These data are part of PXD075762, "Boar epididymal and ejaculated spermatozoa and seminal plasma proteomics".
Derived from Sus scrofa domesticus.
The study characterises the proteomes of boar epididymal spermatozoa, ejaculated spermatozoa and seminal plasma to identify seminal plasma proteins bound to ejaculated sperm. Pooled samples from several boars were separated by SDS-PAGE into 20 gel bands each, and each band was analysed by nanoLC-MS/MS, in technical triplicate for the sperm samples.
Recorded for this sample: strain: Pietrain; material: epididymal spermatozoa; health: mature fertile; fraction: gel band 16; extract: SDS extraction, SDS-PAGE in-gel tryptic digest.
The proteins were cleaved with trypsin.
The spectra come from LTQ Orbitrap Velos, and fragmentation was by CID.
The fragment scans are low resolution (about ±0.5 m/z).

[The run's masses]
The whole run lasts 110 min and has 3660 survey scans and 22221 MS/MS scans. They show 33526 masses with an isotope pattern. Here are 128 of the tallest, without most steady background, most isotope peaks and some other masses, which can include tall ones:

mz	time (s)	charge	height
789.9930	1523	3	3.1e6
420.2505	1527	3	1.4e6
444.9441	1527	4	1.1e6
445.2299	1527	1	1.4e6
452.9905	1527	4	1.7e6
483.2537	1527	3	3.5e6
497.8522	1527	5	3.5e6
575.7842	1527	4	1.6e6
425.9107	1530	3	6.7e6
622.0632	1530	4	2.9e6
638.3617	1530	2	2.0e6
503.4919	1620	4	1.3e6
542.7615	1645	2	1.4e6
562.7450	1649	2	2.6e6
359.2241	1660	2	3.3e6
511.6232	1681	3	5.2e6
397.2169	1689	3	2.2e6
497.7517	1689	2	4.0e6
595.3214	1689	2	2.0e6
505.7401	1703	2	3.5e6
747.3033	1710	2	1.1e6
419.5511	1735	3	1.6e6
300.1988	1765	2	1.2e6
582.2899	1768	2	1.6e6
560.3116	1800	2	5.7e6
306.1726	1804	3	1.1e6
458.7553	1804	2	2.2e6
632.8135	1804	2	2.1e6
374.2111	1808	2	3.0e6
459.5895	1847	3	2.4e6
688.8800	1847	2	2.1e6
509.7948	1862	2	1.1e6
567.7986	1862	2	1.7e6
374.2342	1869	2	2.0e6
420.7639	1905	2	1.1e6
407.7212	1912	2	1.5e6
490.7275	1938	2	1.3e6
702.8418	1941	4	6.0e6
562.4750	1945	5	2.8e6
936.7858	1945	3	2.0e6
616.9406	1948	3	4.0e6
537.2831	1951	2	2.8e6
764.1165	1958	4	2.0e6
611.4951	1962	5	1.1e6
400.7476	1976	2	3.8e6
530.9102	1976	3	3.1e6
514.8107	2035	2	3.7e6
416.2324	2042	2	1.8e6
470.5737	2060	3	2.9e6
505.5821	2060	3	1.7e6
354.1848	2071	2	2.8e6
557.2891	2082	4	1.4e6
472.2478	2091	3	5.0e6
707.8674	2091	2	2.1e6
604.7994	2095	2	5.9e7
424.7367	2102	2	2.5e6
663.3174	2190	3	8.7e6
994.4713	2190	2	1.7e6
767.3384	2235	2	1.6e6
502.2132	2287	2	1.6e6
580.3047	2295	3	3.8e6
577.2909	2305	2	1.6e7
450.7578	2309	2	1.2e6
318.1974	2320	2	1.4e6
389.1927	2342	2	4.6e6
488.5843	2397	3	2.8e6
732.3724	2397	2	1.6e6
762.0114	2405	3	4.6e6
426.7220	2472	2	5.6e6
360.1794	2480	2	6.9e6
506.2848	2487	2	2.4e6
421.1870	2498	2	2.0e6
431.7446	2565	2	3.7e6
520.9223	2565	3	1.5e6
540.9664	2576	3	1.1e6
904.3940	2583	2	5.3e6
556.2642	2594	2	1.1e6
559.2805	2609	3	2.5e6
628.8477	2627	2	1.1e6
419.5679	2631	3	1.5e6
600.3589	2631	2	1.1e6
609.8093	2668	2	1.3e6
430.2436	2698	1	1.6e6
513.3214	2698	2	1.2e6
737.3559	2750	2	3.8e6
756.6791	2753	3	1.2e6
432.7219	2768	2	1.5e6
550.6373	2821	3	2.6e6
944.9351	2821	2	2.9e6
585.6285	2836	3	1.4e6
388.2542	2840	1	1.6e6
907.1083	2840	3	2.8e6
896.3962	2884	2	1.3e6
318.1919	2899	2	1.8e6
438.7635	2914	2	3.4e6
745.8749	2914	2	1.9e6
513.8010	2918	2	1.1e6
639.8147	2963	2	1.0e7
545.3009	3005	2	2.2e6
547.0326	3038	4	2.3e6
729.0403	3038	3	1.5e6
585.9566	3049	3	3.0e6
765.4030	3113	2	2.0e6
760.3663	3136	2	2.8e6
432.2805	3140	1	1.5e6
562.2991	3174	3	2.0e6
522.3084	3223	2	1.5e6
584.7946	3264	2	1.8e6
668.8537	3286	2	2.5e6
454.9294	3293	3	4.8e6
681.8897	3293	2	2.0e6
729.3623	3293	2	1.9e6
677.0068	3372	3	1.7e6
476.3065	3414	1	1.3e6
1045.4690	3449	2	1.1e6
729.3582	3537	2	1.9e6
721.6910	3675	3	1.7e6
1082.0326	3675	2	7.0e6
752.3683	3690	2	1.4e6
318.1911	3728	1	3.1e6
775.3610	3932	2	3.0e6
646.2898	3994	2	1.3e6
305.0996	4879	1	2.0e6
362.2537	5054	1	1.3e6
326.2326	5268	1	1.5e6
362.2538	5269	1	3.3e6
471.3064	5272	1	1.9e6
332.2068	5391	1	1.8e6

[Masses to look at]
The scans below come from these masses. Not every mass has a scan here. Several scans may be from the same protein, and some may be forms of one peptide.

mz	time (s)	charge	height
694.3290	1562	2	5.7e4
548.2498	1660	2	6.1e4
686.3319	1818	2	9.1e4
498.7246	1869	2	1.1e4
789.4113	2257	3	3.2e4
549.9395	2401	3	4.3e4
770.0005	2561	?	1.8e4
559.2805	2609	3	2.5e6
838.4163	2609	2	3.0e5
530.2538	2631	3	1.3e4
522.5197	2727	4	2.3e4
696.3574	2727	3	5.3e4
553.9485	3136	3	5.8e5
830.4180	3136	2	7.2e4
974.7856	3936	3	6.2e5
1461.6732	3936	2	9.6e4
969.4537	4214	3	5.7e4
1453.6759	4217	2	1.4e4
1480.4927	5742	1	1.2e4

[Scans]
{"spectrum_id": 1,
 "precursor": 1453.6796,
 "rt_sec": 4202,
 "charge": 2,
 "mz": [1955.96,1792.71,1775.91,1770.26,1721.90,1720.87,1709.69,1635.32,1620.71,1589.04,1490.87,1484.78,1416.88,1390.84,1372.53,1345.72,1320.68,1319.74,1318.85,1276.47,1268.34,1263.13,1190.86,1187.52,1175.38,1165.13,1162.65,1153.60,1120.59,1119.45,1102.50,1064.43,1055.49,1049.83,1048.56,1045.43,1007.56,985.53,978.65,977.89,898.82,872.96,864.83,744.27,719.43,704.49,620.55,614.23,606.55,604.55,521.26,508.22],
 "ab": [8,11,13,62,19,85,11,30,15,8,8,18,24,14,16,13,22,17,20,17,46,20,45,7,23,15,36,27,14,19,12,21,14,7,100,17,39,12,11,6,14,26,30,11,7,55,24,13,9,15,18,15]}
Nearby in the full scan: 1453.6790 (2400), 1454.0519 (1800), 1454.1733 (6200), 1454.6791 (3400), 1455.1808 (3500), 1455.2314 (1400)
Peaks accounted for: 704.49: y6, 1048.56: y10, 1119.45: y11 +A, 1190.86: y12 +A, 1318.85: y14 +GA, 1490.87: y16 +TA, 1720.87: y18 +DD, 1162.65: y25++, 1416.88: b15, 719.43: b8-H2O, 1120.59: y11 iso1, 1319.74: y14 iso1, 1721.90: y18 iso1
Candidate sequences:
1. IGDSPIPGSGAYADDTAGAAAATGDGDILMR	0.90
From: N(4)-(Beta-N-acetylglucosaminyl)-L-asparaginase (A0A8D0JBE0)

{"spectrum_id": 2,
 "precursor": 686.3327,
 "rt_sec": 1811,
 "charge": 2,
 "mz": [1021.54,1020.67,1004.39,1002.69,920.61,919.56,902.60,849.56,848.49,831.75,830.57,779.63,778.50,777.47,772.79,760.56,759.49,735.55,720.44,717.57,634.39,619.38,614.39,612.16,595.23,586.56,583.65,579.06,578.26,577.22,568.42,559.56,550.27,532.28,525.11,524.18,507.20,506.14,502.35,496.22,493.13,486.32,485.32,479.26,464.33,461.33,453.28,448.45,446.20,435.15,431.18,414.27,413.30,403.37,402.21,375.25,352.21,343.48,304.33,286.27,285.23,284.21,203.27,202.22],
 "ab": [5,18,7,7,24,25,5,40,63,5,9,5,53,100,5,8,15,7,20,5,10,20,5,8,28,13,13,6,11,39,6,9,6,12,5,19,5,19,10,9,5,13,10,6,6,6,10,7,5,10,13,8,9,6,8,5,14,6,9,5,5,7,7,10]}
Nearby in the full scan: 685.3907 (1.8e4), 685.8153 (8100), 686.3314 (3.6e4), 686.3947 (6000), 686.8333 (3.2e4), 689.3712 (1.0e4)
Peaks accounted for: 431.18: y4, 532.28: y5 +T, 619.38: y6 +S, 720.44: y7 +T, 777.47: y8 +G, 848.49: y9 +A, 919.56: y10 +A, 1020.67: y11 +T, 352.21: b3 +MGY, 453.28: b4 +T, 524.18: b5 +A, 595.23: b6 +A, 413.30: y4-H2O, 759.49: y8-H2O, 902.60: y10-NH3, 1002.69: y11-H2O, 435.15: b4-H2O, 577.22: b6-H2O, 634.39: b7-H2O, 496.22: a5, 525.11: b5 iso1, 578.26: b6-H2O iso1, 760.56: y8-H2O iso1, 778.50: y8 iso1, 849.56: y9 iso1, 1021.54: y11 iso1
Candidate sequences:
1. MGYTAAGTSTNGIK	0.99
From: N(4)-(Beta-N-acetylglucosaminyl)-L-asparaginase (A0A8D0JBE0)

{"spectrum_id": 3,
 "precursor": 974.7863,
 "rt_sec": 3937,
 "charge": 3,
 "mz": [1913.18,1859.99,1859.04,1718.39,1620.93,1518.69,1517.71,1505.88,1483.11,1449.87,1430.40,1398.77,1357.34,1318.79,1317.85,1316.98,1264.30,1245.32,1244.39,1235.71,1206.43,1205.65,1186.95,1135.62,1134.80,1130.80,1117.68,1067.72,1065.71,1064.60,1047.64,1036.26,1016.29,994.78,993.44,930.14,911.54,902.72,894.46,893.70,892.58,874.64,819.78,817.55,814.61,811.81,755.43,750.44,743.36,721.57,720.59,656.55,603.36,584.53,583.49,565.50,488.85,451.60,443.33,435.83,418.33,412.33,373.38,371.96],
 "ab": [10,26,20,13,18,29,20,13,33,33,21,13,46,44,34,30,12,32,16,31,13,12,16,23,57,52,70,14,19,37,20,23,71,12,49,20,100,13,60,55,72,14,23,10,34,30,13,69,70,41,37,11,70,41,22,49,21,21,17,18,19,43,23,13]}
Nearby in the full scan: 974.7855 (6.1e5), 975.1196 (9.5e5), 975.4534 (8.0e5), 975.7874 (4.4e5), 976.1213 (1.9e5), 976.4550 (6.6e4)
Compared with scan 1, this peptide measures about 15.99 Da heavier. Shifted by that mass: that scan's y6 to 720.59, y10 to 1064.60, y12 to 1206.43.
Peaks accounted for: 720.59: y6, 892.58: y8 +GD, 993.44: y9 +T, 1064.60: y10 +A, 1206.43: y12 +AA, 811.81: y17++, 373.38: b4, 583.49: b6 +PI, 1517.71: b16, 894.46: b20++, 1859.04: b21 +A, 930.14: b21++, 1016.29: b23++ +AT, 1130.80: b26++ +GDG, 817.55: y7-H2O, 874.64: y8-H2O, 1047.64: y10-NH3, 1398.77: b15-H2O, 750.44: b16-H2O++, 814.61: b18-H2O++, 1235.71: b28-H2O++, 418.33: y3-NH3 or y7++, 1065.71: y10 iso1, 1859.99: b21 iso1
Candidate sequences:
1. IGDSPIPGSGAYADDTAGAAAATGDGDILM[Oxidation]R	0.90
From: N(4)-(Beta-N-acetylglucosaminyl)-L-asparaginase (A0A8D0JBE0)

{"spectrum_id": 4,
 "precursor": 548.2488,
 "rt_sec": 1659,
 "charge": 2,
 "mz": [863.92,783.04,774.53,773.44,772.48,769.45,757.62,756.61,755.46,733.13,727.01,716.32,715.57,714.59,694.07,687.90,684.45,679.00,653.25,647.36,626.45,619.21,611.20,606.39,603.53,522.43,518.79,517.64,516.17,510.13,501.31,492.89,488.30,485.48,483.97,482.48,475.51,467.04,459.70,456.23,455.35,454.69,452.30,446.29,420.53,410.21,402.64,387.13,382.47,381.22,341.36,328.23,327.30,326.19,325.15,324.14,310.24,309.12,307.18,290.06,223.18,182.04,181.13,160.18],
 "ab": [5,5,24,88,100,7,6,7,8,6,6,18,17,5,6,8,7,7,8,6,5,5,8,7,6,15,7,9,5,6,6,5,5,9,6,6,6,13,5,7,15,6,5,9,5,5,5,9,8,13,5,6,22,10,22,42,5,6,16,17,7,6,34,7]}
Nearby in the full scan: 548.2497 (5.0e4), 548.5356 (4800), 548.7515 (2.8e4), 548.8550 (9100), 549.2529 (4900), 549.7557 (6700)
Peaks accounted for: 327.30: y3 +PPN, 455.35: y4 +K, 715.57: y6 +PY, 772.48: y7 +G, 467.04: y8++ +C[Carbamidomethyl], 324.14: b2 +YC[Carbamidomethyl], 381.22: b3 +G, 769.45: b6 +PYK, 755.46: y7-NH3, 307.18: b2-NH3
Candidate sequences:
1. YC[Carbamidomethyl]GPYKPPN	0.99
From: N(4)-(Beta-N-acetylglucosaminyl)-L-asparaginase (A0A8D0JBE0)

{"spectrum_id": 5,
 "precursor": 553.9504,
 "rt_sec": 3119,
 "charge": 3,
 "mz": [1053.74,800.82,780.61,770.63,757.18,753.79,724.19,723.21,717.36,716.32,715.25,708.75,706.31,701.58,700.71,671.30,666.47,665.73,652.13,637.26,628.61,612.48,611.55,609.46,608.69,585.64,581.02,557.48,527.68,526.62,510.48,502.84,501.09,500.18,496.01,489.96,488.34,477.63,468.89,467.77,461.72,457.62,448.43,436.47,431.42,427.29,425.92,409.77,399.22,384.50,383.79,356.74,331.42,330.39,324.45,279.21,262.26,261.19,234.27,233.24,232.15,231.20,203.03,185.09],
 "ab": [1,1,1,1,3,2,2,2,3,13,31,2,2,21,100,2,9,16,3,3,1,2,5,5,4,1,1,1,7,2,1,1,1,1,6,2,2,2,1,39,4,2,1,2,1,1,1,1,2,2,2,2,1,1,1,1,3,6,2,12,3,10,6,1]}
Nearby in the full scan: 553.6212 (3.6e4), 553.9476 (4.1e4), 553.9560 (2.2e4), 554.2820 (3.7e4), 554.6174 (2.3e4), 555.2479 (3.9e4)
Peaks accounted for: 652.13: y10++, 700.71: y11++ +P, 757.18: y12++ +L, 261.19: b2 +FL, 665.73: b11++, 233.24: a2
Candidate sequences:
1. FLPSYQAVEYMRR	0.85
2. none of these	0.15
From: N(4)-(Beta-N-acetylglucosaminyl)-L-asparaginase (A0A8D0JBE0)

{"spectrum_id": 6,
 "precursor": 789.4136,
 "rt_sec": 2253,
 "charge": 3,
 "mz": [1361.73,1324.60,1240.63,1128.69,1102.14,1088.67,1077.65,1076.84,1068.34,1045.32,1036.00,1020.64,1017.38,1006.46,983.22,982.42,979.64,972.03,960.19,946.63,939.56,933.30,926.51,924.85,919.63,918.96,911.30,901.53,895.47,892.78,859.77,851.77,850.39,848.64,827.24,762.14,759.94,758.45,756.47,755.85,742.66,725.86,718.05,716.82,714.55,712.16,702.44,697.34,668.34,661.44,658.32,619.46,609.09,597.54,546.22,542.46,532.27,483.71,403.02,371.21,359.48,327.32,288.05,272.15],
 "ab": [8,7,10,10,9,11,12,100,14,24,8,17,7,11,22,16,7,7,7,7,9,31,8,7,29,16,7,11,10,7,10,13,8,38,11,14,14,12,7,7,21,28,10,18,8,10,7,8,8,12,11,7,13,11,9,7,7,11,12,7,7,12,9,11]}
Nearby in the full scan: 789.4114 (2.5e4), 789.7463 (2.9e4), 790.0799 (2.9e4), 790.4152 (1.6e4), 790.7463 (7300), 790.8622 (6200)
Relative to scan 2, the neutral mass is about 994.57 Da heavier. Shared peaks include that scan's y5, y6, y9, y10 and y11.
Peaks accounted for: 532.27: y5, 619.46: y6 +S, 848.64: y9 +AGT, 919.63: y10 +A, 1020.64: y11 +T, 1240.63: y13 +GY, 758.45: y15++ +KM[Oxidation], 827.24: y16++ +H, 933.30: y18++ +VI, 1076.84: y21++ +GMV, 755.85: y22+++ +I, 272.15: b3 +TIG, 714.55: b7, 851.77: b8 +H, 979.64: b9 +K, 483.71: b13+++, 759.94: b14++ +A, 702.44: y7-H2O, 901.53: y10-H2O, 1045.32: b21-H2O++
Candidate sequences:
1. TIGMVVIHKM[Oxidation]GYTAAGTSTNGIK	0.99
From: N(4)-(Beta-N-acetylglucosaminyl)-L-asparaginase (A0A8D0JBE0)

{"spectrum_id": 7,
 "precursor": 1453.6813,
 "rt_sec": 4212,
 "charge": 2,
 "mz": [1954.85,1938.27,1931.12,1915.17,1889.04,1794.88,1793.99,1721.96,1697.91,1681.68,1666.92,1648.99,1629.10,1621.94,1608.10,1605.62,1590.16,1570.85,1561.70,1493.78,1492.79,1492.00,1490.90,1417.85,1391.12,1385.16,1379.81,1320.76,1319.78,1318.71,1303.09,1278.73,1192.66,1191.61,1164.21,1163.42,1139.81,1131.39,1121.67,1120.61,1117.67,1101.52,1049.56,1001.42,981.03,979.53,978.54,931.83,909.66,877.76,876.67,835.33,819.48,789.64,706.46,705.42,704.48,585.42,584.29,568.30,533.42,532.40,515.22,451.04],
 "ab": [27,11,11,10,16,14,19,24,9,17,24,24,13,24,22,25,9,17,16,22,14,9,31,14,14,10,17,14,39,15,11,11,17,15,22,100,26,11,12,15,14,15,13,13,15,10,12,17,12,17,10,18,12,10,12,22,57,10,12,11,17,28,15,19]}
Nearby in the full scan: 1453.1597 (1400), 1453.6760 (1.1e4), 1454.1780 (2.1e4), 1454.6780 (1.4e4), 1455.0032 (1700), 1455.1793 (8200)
Same precursor as scan 1 and at about the same time. Shared peaks include scan 1's y6, y14 and y16.
Peaks accounted for: 532.40: y4, 704.48: y6 +GD, 819.48: y7 +D, 876.67: y8 +G, 1318.71: y14, 1490.90: y16 +TA, 1605.62: y17 +D, 1954.85: y20 +YAD, 1101.52: y11-H2O, 1570.85: b17-H2O, 705.42: y6 iso1, 1492.00: y16 iso1
Candidate sequences:
1. IGDSPIPGSGAYADDTAGAAAATGDGDILMR	0.90
From: N(4)-(Beta-N-acetylglucosaminyl)-L-asparaginase (A0A8D0JBE0)

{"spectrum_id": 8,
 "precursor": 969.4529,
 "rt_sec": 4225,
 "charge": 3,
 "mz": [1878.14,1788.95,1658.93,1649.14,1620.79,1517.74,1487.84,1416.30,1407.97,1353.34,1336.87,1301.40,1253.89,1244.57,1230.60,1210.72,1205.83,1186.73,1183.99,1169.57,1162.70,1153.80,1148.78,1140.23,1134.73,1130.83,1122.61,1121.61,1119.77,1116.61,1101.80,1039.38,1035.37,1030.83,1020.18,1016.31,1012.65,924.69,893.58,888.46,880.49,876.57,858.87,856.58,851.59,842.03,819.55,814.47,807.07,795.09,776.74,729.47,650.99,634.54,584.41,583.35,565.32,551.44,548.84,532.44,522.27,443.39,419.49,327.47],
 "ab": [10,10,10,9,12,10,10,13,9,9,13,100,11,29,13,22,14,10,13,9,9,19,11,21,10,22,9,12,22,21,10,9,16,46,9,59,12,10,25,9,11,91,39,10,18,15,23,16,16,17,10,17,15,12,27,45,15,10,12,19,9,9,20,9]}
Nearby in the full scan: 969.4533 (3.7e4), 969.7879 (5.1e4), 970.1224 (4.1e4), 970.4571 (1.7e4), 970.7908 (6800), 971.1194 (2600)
Same neutral mass as scan 7, in a different charge state and at about the same time. Recurring here: scan 7's y4, y7 and y8.
Peaks accounted for: 419.49: y3 +LMR, 532.44: y4 +I, 819.55: y7 +DGD, 876.57: y8 +G, 1119.77: y11 +AAT, 1162.70: y25++, 583.35: b6, 1186.73: b13, 1517.74: b16 +DDT, 858.87: b19++ +AGA, 1016.31: b23++, 1130.83: b26++ +GDG, 1301.40: b29++ +DIL, 1153.80: y25-H2O++, 814.47: b18-H2O++, 1121.61: b26-H2O++, 924.69: a11, 1244.57: b28++ or y13-NH3
Candidate sequences:
1. IGDSPIPGSGAYADDTAGAAAATGDGDILMR	0.90
From: N(4)-(Beta-N-acetylglucosaminyl)-L-asparaginase (A0A8D0JBE0)

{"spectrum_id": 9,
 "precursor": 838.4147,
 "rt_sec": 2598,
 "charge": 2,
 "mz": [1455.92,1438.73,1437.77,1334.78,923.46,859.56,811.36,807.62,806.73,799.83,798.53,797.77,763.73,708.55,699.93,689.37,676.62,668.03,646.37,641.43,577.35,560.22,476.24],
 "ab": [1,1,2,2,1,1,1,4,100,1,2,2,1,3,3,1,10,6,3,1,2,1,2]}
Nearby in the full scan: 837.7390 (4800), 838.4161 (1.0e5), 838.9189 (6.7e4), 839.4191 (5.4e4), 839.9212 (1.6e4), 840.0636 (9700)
Peaks accounted for: nothing assigned
Candidate sequences:
1. FLPSYQAVEYM[Oxidation]RR	0.90
From: N(4)-(Beta-N-acetylglucosaminyl)-L-asparaginase (A0A8D0JBE0)

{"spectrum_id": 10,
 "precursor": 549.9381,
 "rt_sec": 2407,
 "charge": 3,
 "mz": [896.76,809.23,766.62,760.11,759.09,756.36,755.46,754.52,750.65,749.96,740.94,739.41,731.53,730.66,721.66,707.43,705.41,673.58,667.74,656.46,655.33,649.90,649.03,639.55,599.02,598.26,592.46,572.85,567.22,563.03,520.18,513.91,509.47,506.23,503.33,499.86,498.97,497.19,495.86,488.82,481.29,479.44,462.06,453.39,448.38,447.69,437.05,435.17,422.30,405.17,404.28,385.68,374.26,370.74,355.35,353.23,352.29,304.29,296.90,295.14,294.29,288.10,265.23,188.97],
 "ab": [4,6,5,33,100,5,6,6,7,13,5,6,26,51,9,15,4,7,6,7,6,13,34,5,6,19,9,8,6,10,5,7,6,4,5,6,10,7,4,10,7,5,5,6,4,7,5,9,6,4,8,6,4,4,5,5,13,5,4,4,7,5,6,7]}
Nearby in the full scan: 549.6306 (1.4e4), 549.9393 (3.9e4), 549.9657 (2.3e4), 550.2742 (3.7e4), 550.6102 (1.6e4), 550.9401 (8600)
Relative to scan 2, the neutral mass is about 276.14 Da heavier. The peaks in common include that scan's b3 and b4. Shifted by that mass: scan 2's y4 to 707.43 (y6 here).
Peaks accounted for: 294.29: y2 +FK, 422.30: y3 +K, 592.46: y5 +GI, 707.43: y6 +N[Deamidated], 448.38: y8++ +ST, 498.97: y9++ +T, 563.03: y11++ +AG, 598.26: y12++ +A, 649.03: y13++ +T, 730.66: y14++ +Y, 759.09: y15++ +G, 352.29: b3 +MGY, 453.39: b4 +T, 404.28: y3-H2O, 721.66: y14-H2O++, 749.96: y15-H2O++, 435.17: b4-H2O
Candidate sequences:
1. MGYTAAGTSTN[Deamidated]GIKFK	0.95
From: N(4)-(Beta-N-acetylglucosaminyl)-L-asparaginase (A0A8D0JBE0)

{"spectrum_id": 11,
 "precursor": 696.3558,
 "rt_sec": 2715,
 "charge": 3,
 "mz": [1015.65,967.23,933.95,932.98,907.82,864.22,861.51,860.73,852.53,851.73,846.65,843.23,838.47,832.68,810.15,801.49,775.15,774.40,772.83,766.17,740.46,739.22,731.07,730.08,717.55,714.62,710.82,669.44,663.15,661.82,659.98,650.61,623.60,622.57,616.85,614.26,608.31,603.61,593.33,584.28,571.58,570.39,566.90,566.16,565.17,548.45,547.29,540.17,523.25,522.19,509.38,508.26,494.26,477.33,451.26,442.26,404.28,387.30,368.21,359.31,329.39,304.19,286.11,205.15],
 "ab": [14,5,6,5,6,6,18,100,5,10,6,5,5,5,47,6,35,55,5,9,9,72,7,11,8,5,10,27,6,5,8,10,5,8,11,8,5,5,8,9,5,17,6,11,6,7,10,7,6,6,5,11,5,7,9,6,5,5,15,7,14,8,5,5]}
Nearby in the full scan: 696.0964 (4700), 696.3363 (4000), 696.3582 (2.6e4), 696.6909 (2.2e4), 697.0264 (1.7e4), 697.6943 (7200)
Peaks accounted for: 329.39: y3 +PGR, 442.26: y4 +I, 570.39: y5 +K, 717.55: y6 +F, 1015.65: y9 +GIK, 566.16: y10++ +N[Deamidated], 616.85: y11++ +T, 659.98: y12++ +S, 710.82: y13++ +T, 739.22: y14++ +G, 774.40: y15++ +A, 810.15: y16++ +A, 860.73: y17++ +T, 205.15: b2 +M[Oxidation]G, 368.21: b3 +Y, 540.17: b5 +TA, 730.08: y14-H2O++, 851.73: y17-H2O++, 451.26: b4-H2O, 522.19: b5-H2O, 593.33: b6-H2O, 838.47: b9-H2O, 571.58: y5 iso1
Candidate sequences:
1. M[Oxidation]GYTAAGTSTN[Deamidated]GIKFKIPGR	0.95
From: N(4)-(Beta-N-acetylglucosaminyl)-L-asparaginase (A0A8D0JBE0)

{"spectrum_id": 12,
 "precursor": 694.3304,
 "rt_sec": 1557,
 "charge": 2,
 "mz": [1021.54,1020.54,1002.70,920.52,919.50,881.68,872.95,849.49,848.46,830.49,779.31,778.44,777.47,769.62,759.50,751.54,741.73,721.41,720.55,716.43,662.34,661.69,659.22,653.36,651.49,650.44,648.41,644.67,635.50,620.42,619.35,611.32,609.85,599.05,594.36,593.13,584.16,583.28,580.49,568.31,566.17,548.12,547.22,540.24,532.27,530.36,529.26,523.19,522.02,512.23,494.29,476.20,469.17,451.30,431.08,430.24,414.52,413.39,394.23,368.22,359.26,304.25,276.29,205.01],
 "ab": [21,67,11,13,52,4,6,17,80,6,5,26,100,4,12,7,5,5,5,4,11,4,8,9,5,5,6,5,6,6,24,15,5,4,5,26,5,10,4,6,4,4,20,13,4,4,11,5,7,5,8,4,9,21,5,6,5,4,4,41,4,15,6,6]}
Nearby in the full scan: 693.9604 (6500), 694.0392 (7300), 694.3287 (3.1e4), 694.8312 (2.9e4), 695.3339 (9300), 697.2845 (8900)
Against scan 2, this peptide measures about 16.00 Da heavier. The peaks in common include that scan's y5, y6, y7, y8, y9, y10 and y11. Moved by the same mass: scan 2's b3 to 368.22, b4 to 469.17, b5 to 540.24, b6 to 611.32.
Peaks accounted for: 532.27: y5, 619.35: y6 +S, 720.55: y7 +T, 777.47: y8 +G, 848.46: y9 +A, 919.50: y10 +A, 1020.54: y11 +T, 205.01: b2 +M[Oxidation]G, 368.22: b3 +Y, 469.17: b4 +T, 540.24: b5 +A, 611.32: b6 +A, 759.50: y8-H2O, 830.49: y9-H2O, 593.13: b6-H2O, 512.23: a5, 583.28: a6, 451.30: b4-H2O or y10-H2O++, 620.42: y6 iso1, 778.44: y8 iso1, 849.49: y9 iso1, 920.52: y10 iso1, 1021.54: y11 iso1
Candidate sequences:
1. M[Oxidation]GYTAAGTSTNGIK	0.99
From: N(4)-(Beta-N-acetylglucosaminyl)-L-asparaginase (A0A8D0JBE0)

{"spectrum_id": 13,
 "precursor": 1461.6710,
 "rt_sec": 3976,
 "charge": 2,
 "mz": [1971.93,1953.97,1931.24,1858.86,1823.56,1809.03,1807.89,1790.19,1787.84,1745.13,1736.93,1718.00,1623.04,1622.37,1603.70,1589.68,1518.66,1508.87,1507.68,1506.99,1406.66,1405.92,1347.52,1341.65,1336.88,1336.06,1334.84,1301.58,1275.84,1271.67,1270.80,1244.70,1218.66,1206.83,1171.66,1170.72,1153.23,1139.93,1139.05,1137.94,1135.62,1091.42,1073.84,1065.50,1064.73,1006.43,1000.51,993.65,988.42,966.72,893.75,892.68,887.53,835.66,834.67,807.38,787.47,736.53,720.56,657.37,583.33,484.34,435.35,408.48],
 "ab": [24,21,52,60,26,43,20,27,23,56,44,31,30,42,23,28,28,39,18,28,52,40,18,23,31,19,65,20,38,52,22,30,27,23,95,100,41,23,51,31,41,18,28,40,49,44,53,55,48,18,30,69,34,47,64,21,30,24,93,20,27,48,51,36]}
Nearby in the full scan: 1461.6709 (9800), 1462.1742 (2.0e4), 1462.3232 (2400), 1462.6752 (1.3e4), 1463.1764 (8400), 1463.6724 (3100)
Same neutral mass as scan 3, in a different charge state. Shared peaks include that scan's b6, b21, y6, y8, y9, y10 and y12.
Peaks accounted for: 435.35: y3 +LM[Oxidation]R, 720.56: y6 +GDI, 892.68: y8 +GD, 993.65: y9 +T, 1064.73: y10 +A, 1135.62: y11 +A, 1206.83: y12 +A, 1334.84: y14 +GA, 1405.92: y15 +A, 1506.99: y16 +T, 1736.93: y18 +DD, 1807.89: y19 +A, 1170.72: y25++, 1275.84: y27++ +PI, 583.33: b6, 1301.58: b14, 1787.84: b20, 1858.86: b21 +A, 1953.97: y20-NH3, 893.75: y8 iso1
Candidate sequences:
1. IGDSPIPGSGAYADDTAGAAAATGDGDILM[Oxidation]R	0.99
From: N(4)-(Beta-N-acetylglucosaminyl)-L-asparaginase (A0A8D0JBE0)

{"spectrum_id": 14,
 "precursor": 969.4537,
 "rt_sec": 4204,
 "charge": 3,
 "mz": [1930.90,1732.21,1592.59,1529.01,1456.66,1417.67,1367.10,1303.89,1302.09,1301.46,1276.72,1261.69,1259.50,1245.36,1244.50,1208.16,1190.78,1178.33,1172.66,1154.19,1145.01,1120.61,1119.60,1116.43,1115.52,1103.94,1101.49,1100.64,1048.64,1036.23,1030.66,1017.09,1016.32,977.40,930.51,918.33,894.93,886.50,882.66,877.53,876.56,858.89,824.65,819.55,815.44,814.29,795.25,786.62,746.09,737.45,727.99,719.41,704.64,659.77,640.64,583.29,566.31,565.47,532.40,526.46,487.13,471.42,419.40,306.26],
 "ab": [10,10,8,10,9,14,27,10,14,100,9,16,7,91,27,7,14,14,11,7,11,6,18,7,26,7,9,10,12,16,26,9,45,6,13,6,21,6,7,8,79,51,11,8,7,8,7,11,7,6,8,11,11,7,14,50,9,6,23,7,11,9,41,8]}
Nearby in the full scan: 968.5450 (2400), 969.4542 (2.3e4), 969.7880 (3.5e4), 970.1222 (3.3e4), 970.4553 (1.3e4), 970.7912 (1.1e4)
The same precursor as scan 8 and at about the same time. The peaks in common include that scan's b19++, b23++, b29++, y3, y4, y7, y8 and y11.
Peaks accounted for: 306.26: y2 +MR, 419.40: y3 +L, 532.40: y4 +I, 704.64: y6 +GD, 819.55: y7 +D, 876.56: y8 +G, 977.40: y9 +T, 1048.64: y10 +A, 1119.60: y11 +A, 1190.78: y12 +A, 1261.69: y13 +A, 659.77: y14++ +G, 746.09: y16++ +TA, 583.29: b6, 737.45: b8 +PG, 824.65: b9 +S, 1115.52: b12 +GAY, 858.89: b19++, 1016.32: b23++, 1301.46: b29++, 1367.10: b30++ +M, 1030.66: y10-H2O, 1172.66: y12-H2O, 565.47: b6-H2O, 719.41: b8-H2O, 1244.50: b28++ or y13-NH3, 877.53: y8 iso1, 1116.43: b12 iso1, 1120.61: y11 iso1
Candidate sequences:
1. IGDSPIPGSGAYADDTAGAAAATGDGDILMR	0.99
From: N(4)-(Beta-N-acetylglucosaminyl)-L-asparaginase (A0A8D0JBE0)

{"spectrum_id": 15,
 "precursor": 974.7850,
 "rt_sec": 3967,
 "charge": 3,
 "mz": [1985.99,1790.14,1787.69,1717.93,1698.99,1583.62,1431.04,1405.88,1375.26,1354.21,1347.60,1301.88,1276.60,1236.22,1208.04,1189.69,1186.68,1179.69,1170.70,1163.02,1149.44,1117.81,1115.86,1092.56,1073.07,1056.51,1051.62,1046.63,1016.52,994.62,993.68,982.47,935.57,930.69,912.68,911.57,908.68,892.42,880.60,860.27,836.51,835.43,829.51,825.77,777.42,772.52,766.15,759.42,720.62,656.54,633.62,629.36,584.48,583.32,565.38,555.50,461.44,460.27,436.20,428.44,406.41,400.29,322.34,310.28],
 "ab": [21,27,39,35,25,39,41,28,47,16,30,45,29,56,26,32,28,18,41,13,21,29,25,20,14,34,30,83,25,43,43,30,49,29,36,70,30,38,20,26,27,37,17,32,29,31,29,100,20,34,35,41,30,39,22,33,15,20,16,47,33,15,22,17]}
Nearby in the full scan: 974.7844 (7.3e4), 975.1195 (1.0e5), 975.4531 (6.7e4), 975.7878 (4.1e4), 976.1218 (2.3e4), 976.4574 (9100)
The same precursor as scan 3. The peaks in common include that scan's b6, y6, y8 and y9.
Peaks accounted for: 322.34: y2 +M[Oxidation]R, 720.62: y6, 835.43: y7 +D, 892.42: y8 +G, 993.68: y9 +T, 1170.70: y25++, 583.32: b6, 1186.68: b13, 759.42: b16++ +DDT, 1787.69: b20, 565.38: b6-H2O
Candidate sequences:
1. IGDSPIPGSGAYADDTAGAAAATGDGDILM[Oxidation]R	0.90
From: N(4)-(Beta-N-acetylglucosaminyl)-L-asparaginase (A0A8D0JBE0)

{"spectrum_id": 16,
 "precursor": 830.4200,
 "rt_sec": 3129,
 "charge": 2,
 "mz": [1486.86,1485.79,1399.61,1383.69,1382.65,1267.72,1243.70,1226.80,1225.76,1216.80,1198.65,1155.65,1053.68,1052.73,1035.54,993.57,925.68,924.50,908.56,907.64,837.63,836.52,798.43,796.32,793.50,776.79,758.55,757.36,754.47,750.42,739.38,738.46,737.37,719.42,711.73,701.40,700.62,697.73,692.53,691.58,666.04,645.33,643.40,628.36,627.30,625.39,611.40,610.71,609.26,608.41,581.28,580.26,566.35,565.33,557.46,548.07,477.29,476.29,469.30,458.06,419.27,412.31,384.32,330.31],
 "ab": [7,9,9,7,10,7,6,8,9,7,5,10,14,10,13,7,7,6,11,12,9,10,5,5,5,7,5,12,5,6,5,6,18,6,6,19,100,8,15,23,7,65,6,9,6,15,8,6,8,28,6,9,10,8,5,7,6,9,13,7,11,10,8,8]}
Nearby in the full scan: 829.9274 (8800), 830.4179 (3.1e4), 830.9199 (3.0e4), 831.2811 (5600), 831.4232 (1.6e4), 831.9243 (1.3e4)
Peaks accounted for: 625.39: y4, 754.47: y5 +E, 924.50: y7 +AV, 1052.73: y8 +Q, 1399.61: y11 +PSY, 700.62: y11++, 757.36: y12++ +L, 1035.54: b9, 1485.79: b12 +YMR, 737.37: y5-NH3, 836.52: y6-NH3, 907.64: y7-NH3, 1382.65: y11-NH3, 691.58: y11-H2O++, 719.42: b6-NH3, 330.31: a3, 580.26: a5, 738.46: y5-NH3 iso1, 1383.69: y11-NH3 iso1, 1486.86: b12 iso1
Candidate sequences:
1. FLPSYQAVEYMRR	0.99
From: N(4)-(Beta-N-acetylglucosaminyl)-L-asparaginase (A0A8D0JBE0)

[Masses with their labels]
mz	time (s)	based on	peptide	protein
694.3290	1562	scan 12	M[Oxidation]GYTAAGTSTNGIK	N(4)-(Beta-N-acetylglucosaminyl)-L-asparaginase (A0A8D0JBE0)
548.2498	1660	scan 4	YC[Carbamidomethyl]GPYKPPN	N(4)-(Beta-N-acetylglucosaminyl)-L-asparaginase (A0A8D0JBE0)
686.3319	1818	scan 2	MGYTAAGTSTNGIK	N(4)-(Beta-N-acetylglucosaminyl)-L-asparaginase (A0A8D0JBE0)
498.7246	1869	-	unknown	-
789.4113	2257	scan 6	TIGMVVIHKM[Oxidation]GYTAAGTSTNGIK	N(4)-(Beta-N-acetylglucosaminyl)-L-asparaginase (A0A8D0JBE0)
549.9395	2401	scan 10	MGYTAAGTSTN[Deamidated]GIKFK	N(4)-(Beta-N-acetylglucosaminyl)-L-asparaginase (A0A8D0JBE0)
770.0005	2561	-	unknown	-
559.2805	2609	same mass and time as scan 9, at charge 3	FLPSYQAVEYM[Oxidation]RR	N(4)-(Beta-N-acetylglucosaminyl)-L-asparaginase (A0A8D0JBE0)
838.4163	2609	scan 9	FLPSYQAVEYM[Oxidation]RR	N(4)-(Beta-N-acetylglucosaminyl)-L-asparaginase (A0A8D0JBE0)
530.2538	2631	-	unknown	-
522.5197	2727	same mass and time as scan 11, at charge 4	M[Oxidation]GYTAAGTSTN[Deamidated]GIKFKIPGR	N(4)-(Beta-N-acetylglucosaminyl)-L-asparaginase (A0A8D0JBE0)
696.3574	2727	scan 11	M[Oxidation]GYTAAGTSTN[Deamidated]GIKFKIPGR	N(4)-(Beta-N-acetylglucosaminyl)-L-asparaginase (A0A8D0JBE0)
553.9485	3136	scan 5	FLPSYQAVEYMRR	N(4)-(Beta-N-acetylglucosaminyl)-L-asparaginase (A0A8D0JBE0)
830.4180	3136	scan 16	FLPSYQAVEYMRR	N(4)-(Beta-N-acetylglucosaminyl)-L-asparaginase (A0A8D0JBE0)
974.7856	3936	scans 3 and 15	IGDSPIPGSGAYADDTAGAAAATGDGDILM[Oxidation]R	N(4)-(Beta-N-acetylglucosaminyl)-L-asparaginase (A0A8D0JBE0)
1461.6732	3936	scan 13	IGDSPIPGSGAYADDTAGAAAATGDGDILM[Oxidation]R	N(4)-(Beta-N-acetylglucosaminyl)-L-asparaginase (A0A8D0JBE0)
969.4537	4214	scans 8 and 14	IGDSPIPGSGAYADDTAGAAAATGDGDILMR	N(4)-(Beta-N-acetylglucosaminyl)-L-asparaginase (A0A8D0JBE0)
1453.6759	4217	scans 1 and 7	IGDSPIPGSGAYADDTAGAAAATGDGDILMR	N(4)-(Beta-N-acetylglucosaminyl)-L-asparaginase (A0A8D0JBE0)
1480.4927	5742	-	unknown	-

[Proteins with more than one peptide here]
- Scans 1, 2, 3, 4, 5, 6, 7, 8, 9, 10, 11, 12, 13, 14, 15 and 16: 7 peptides of N(4)-(Beta-N-acetylglucosaminyl)-L-asparaginase (A0A8D0JBE0). These scans cover residues 175-183 and 203-275 of its 343 residues.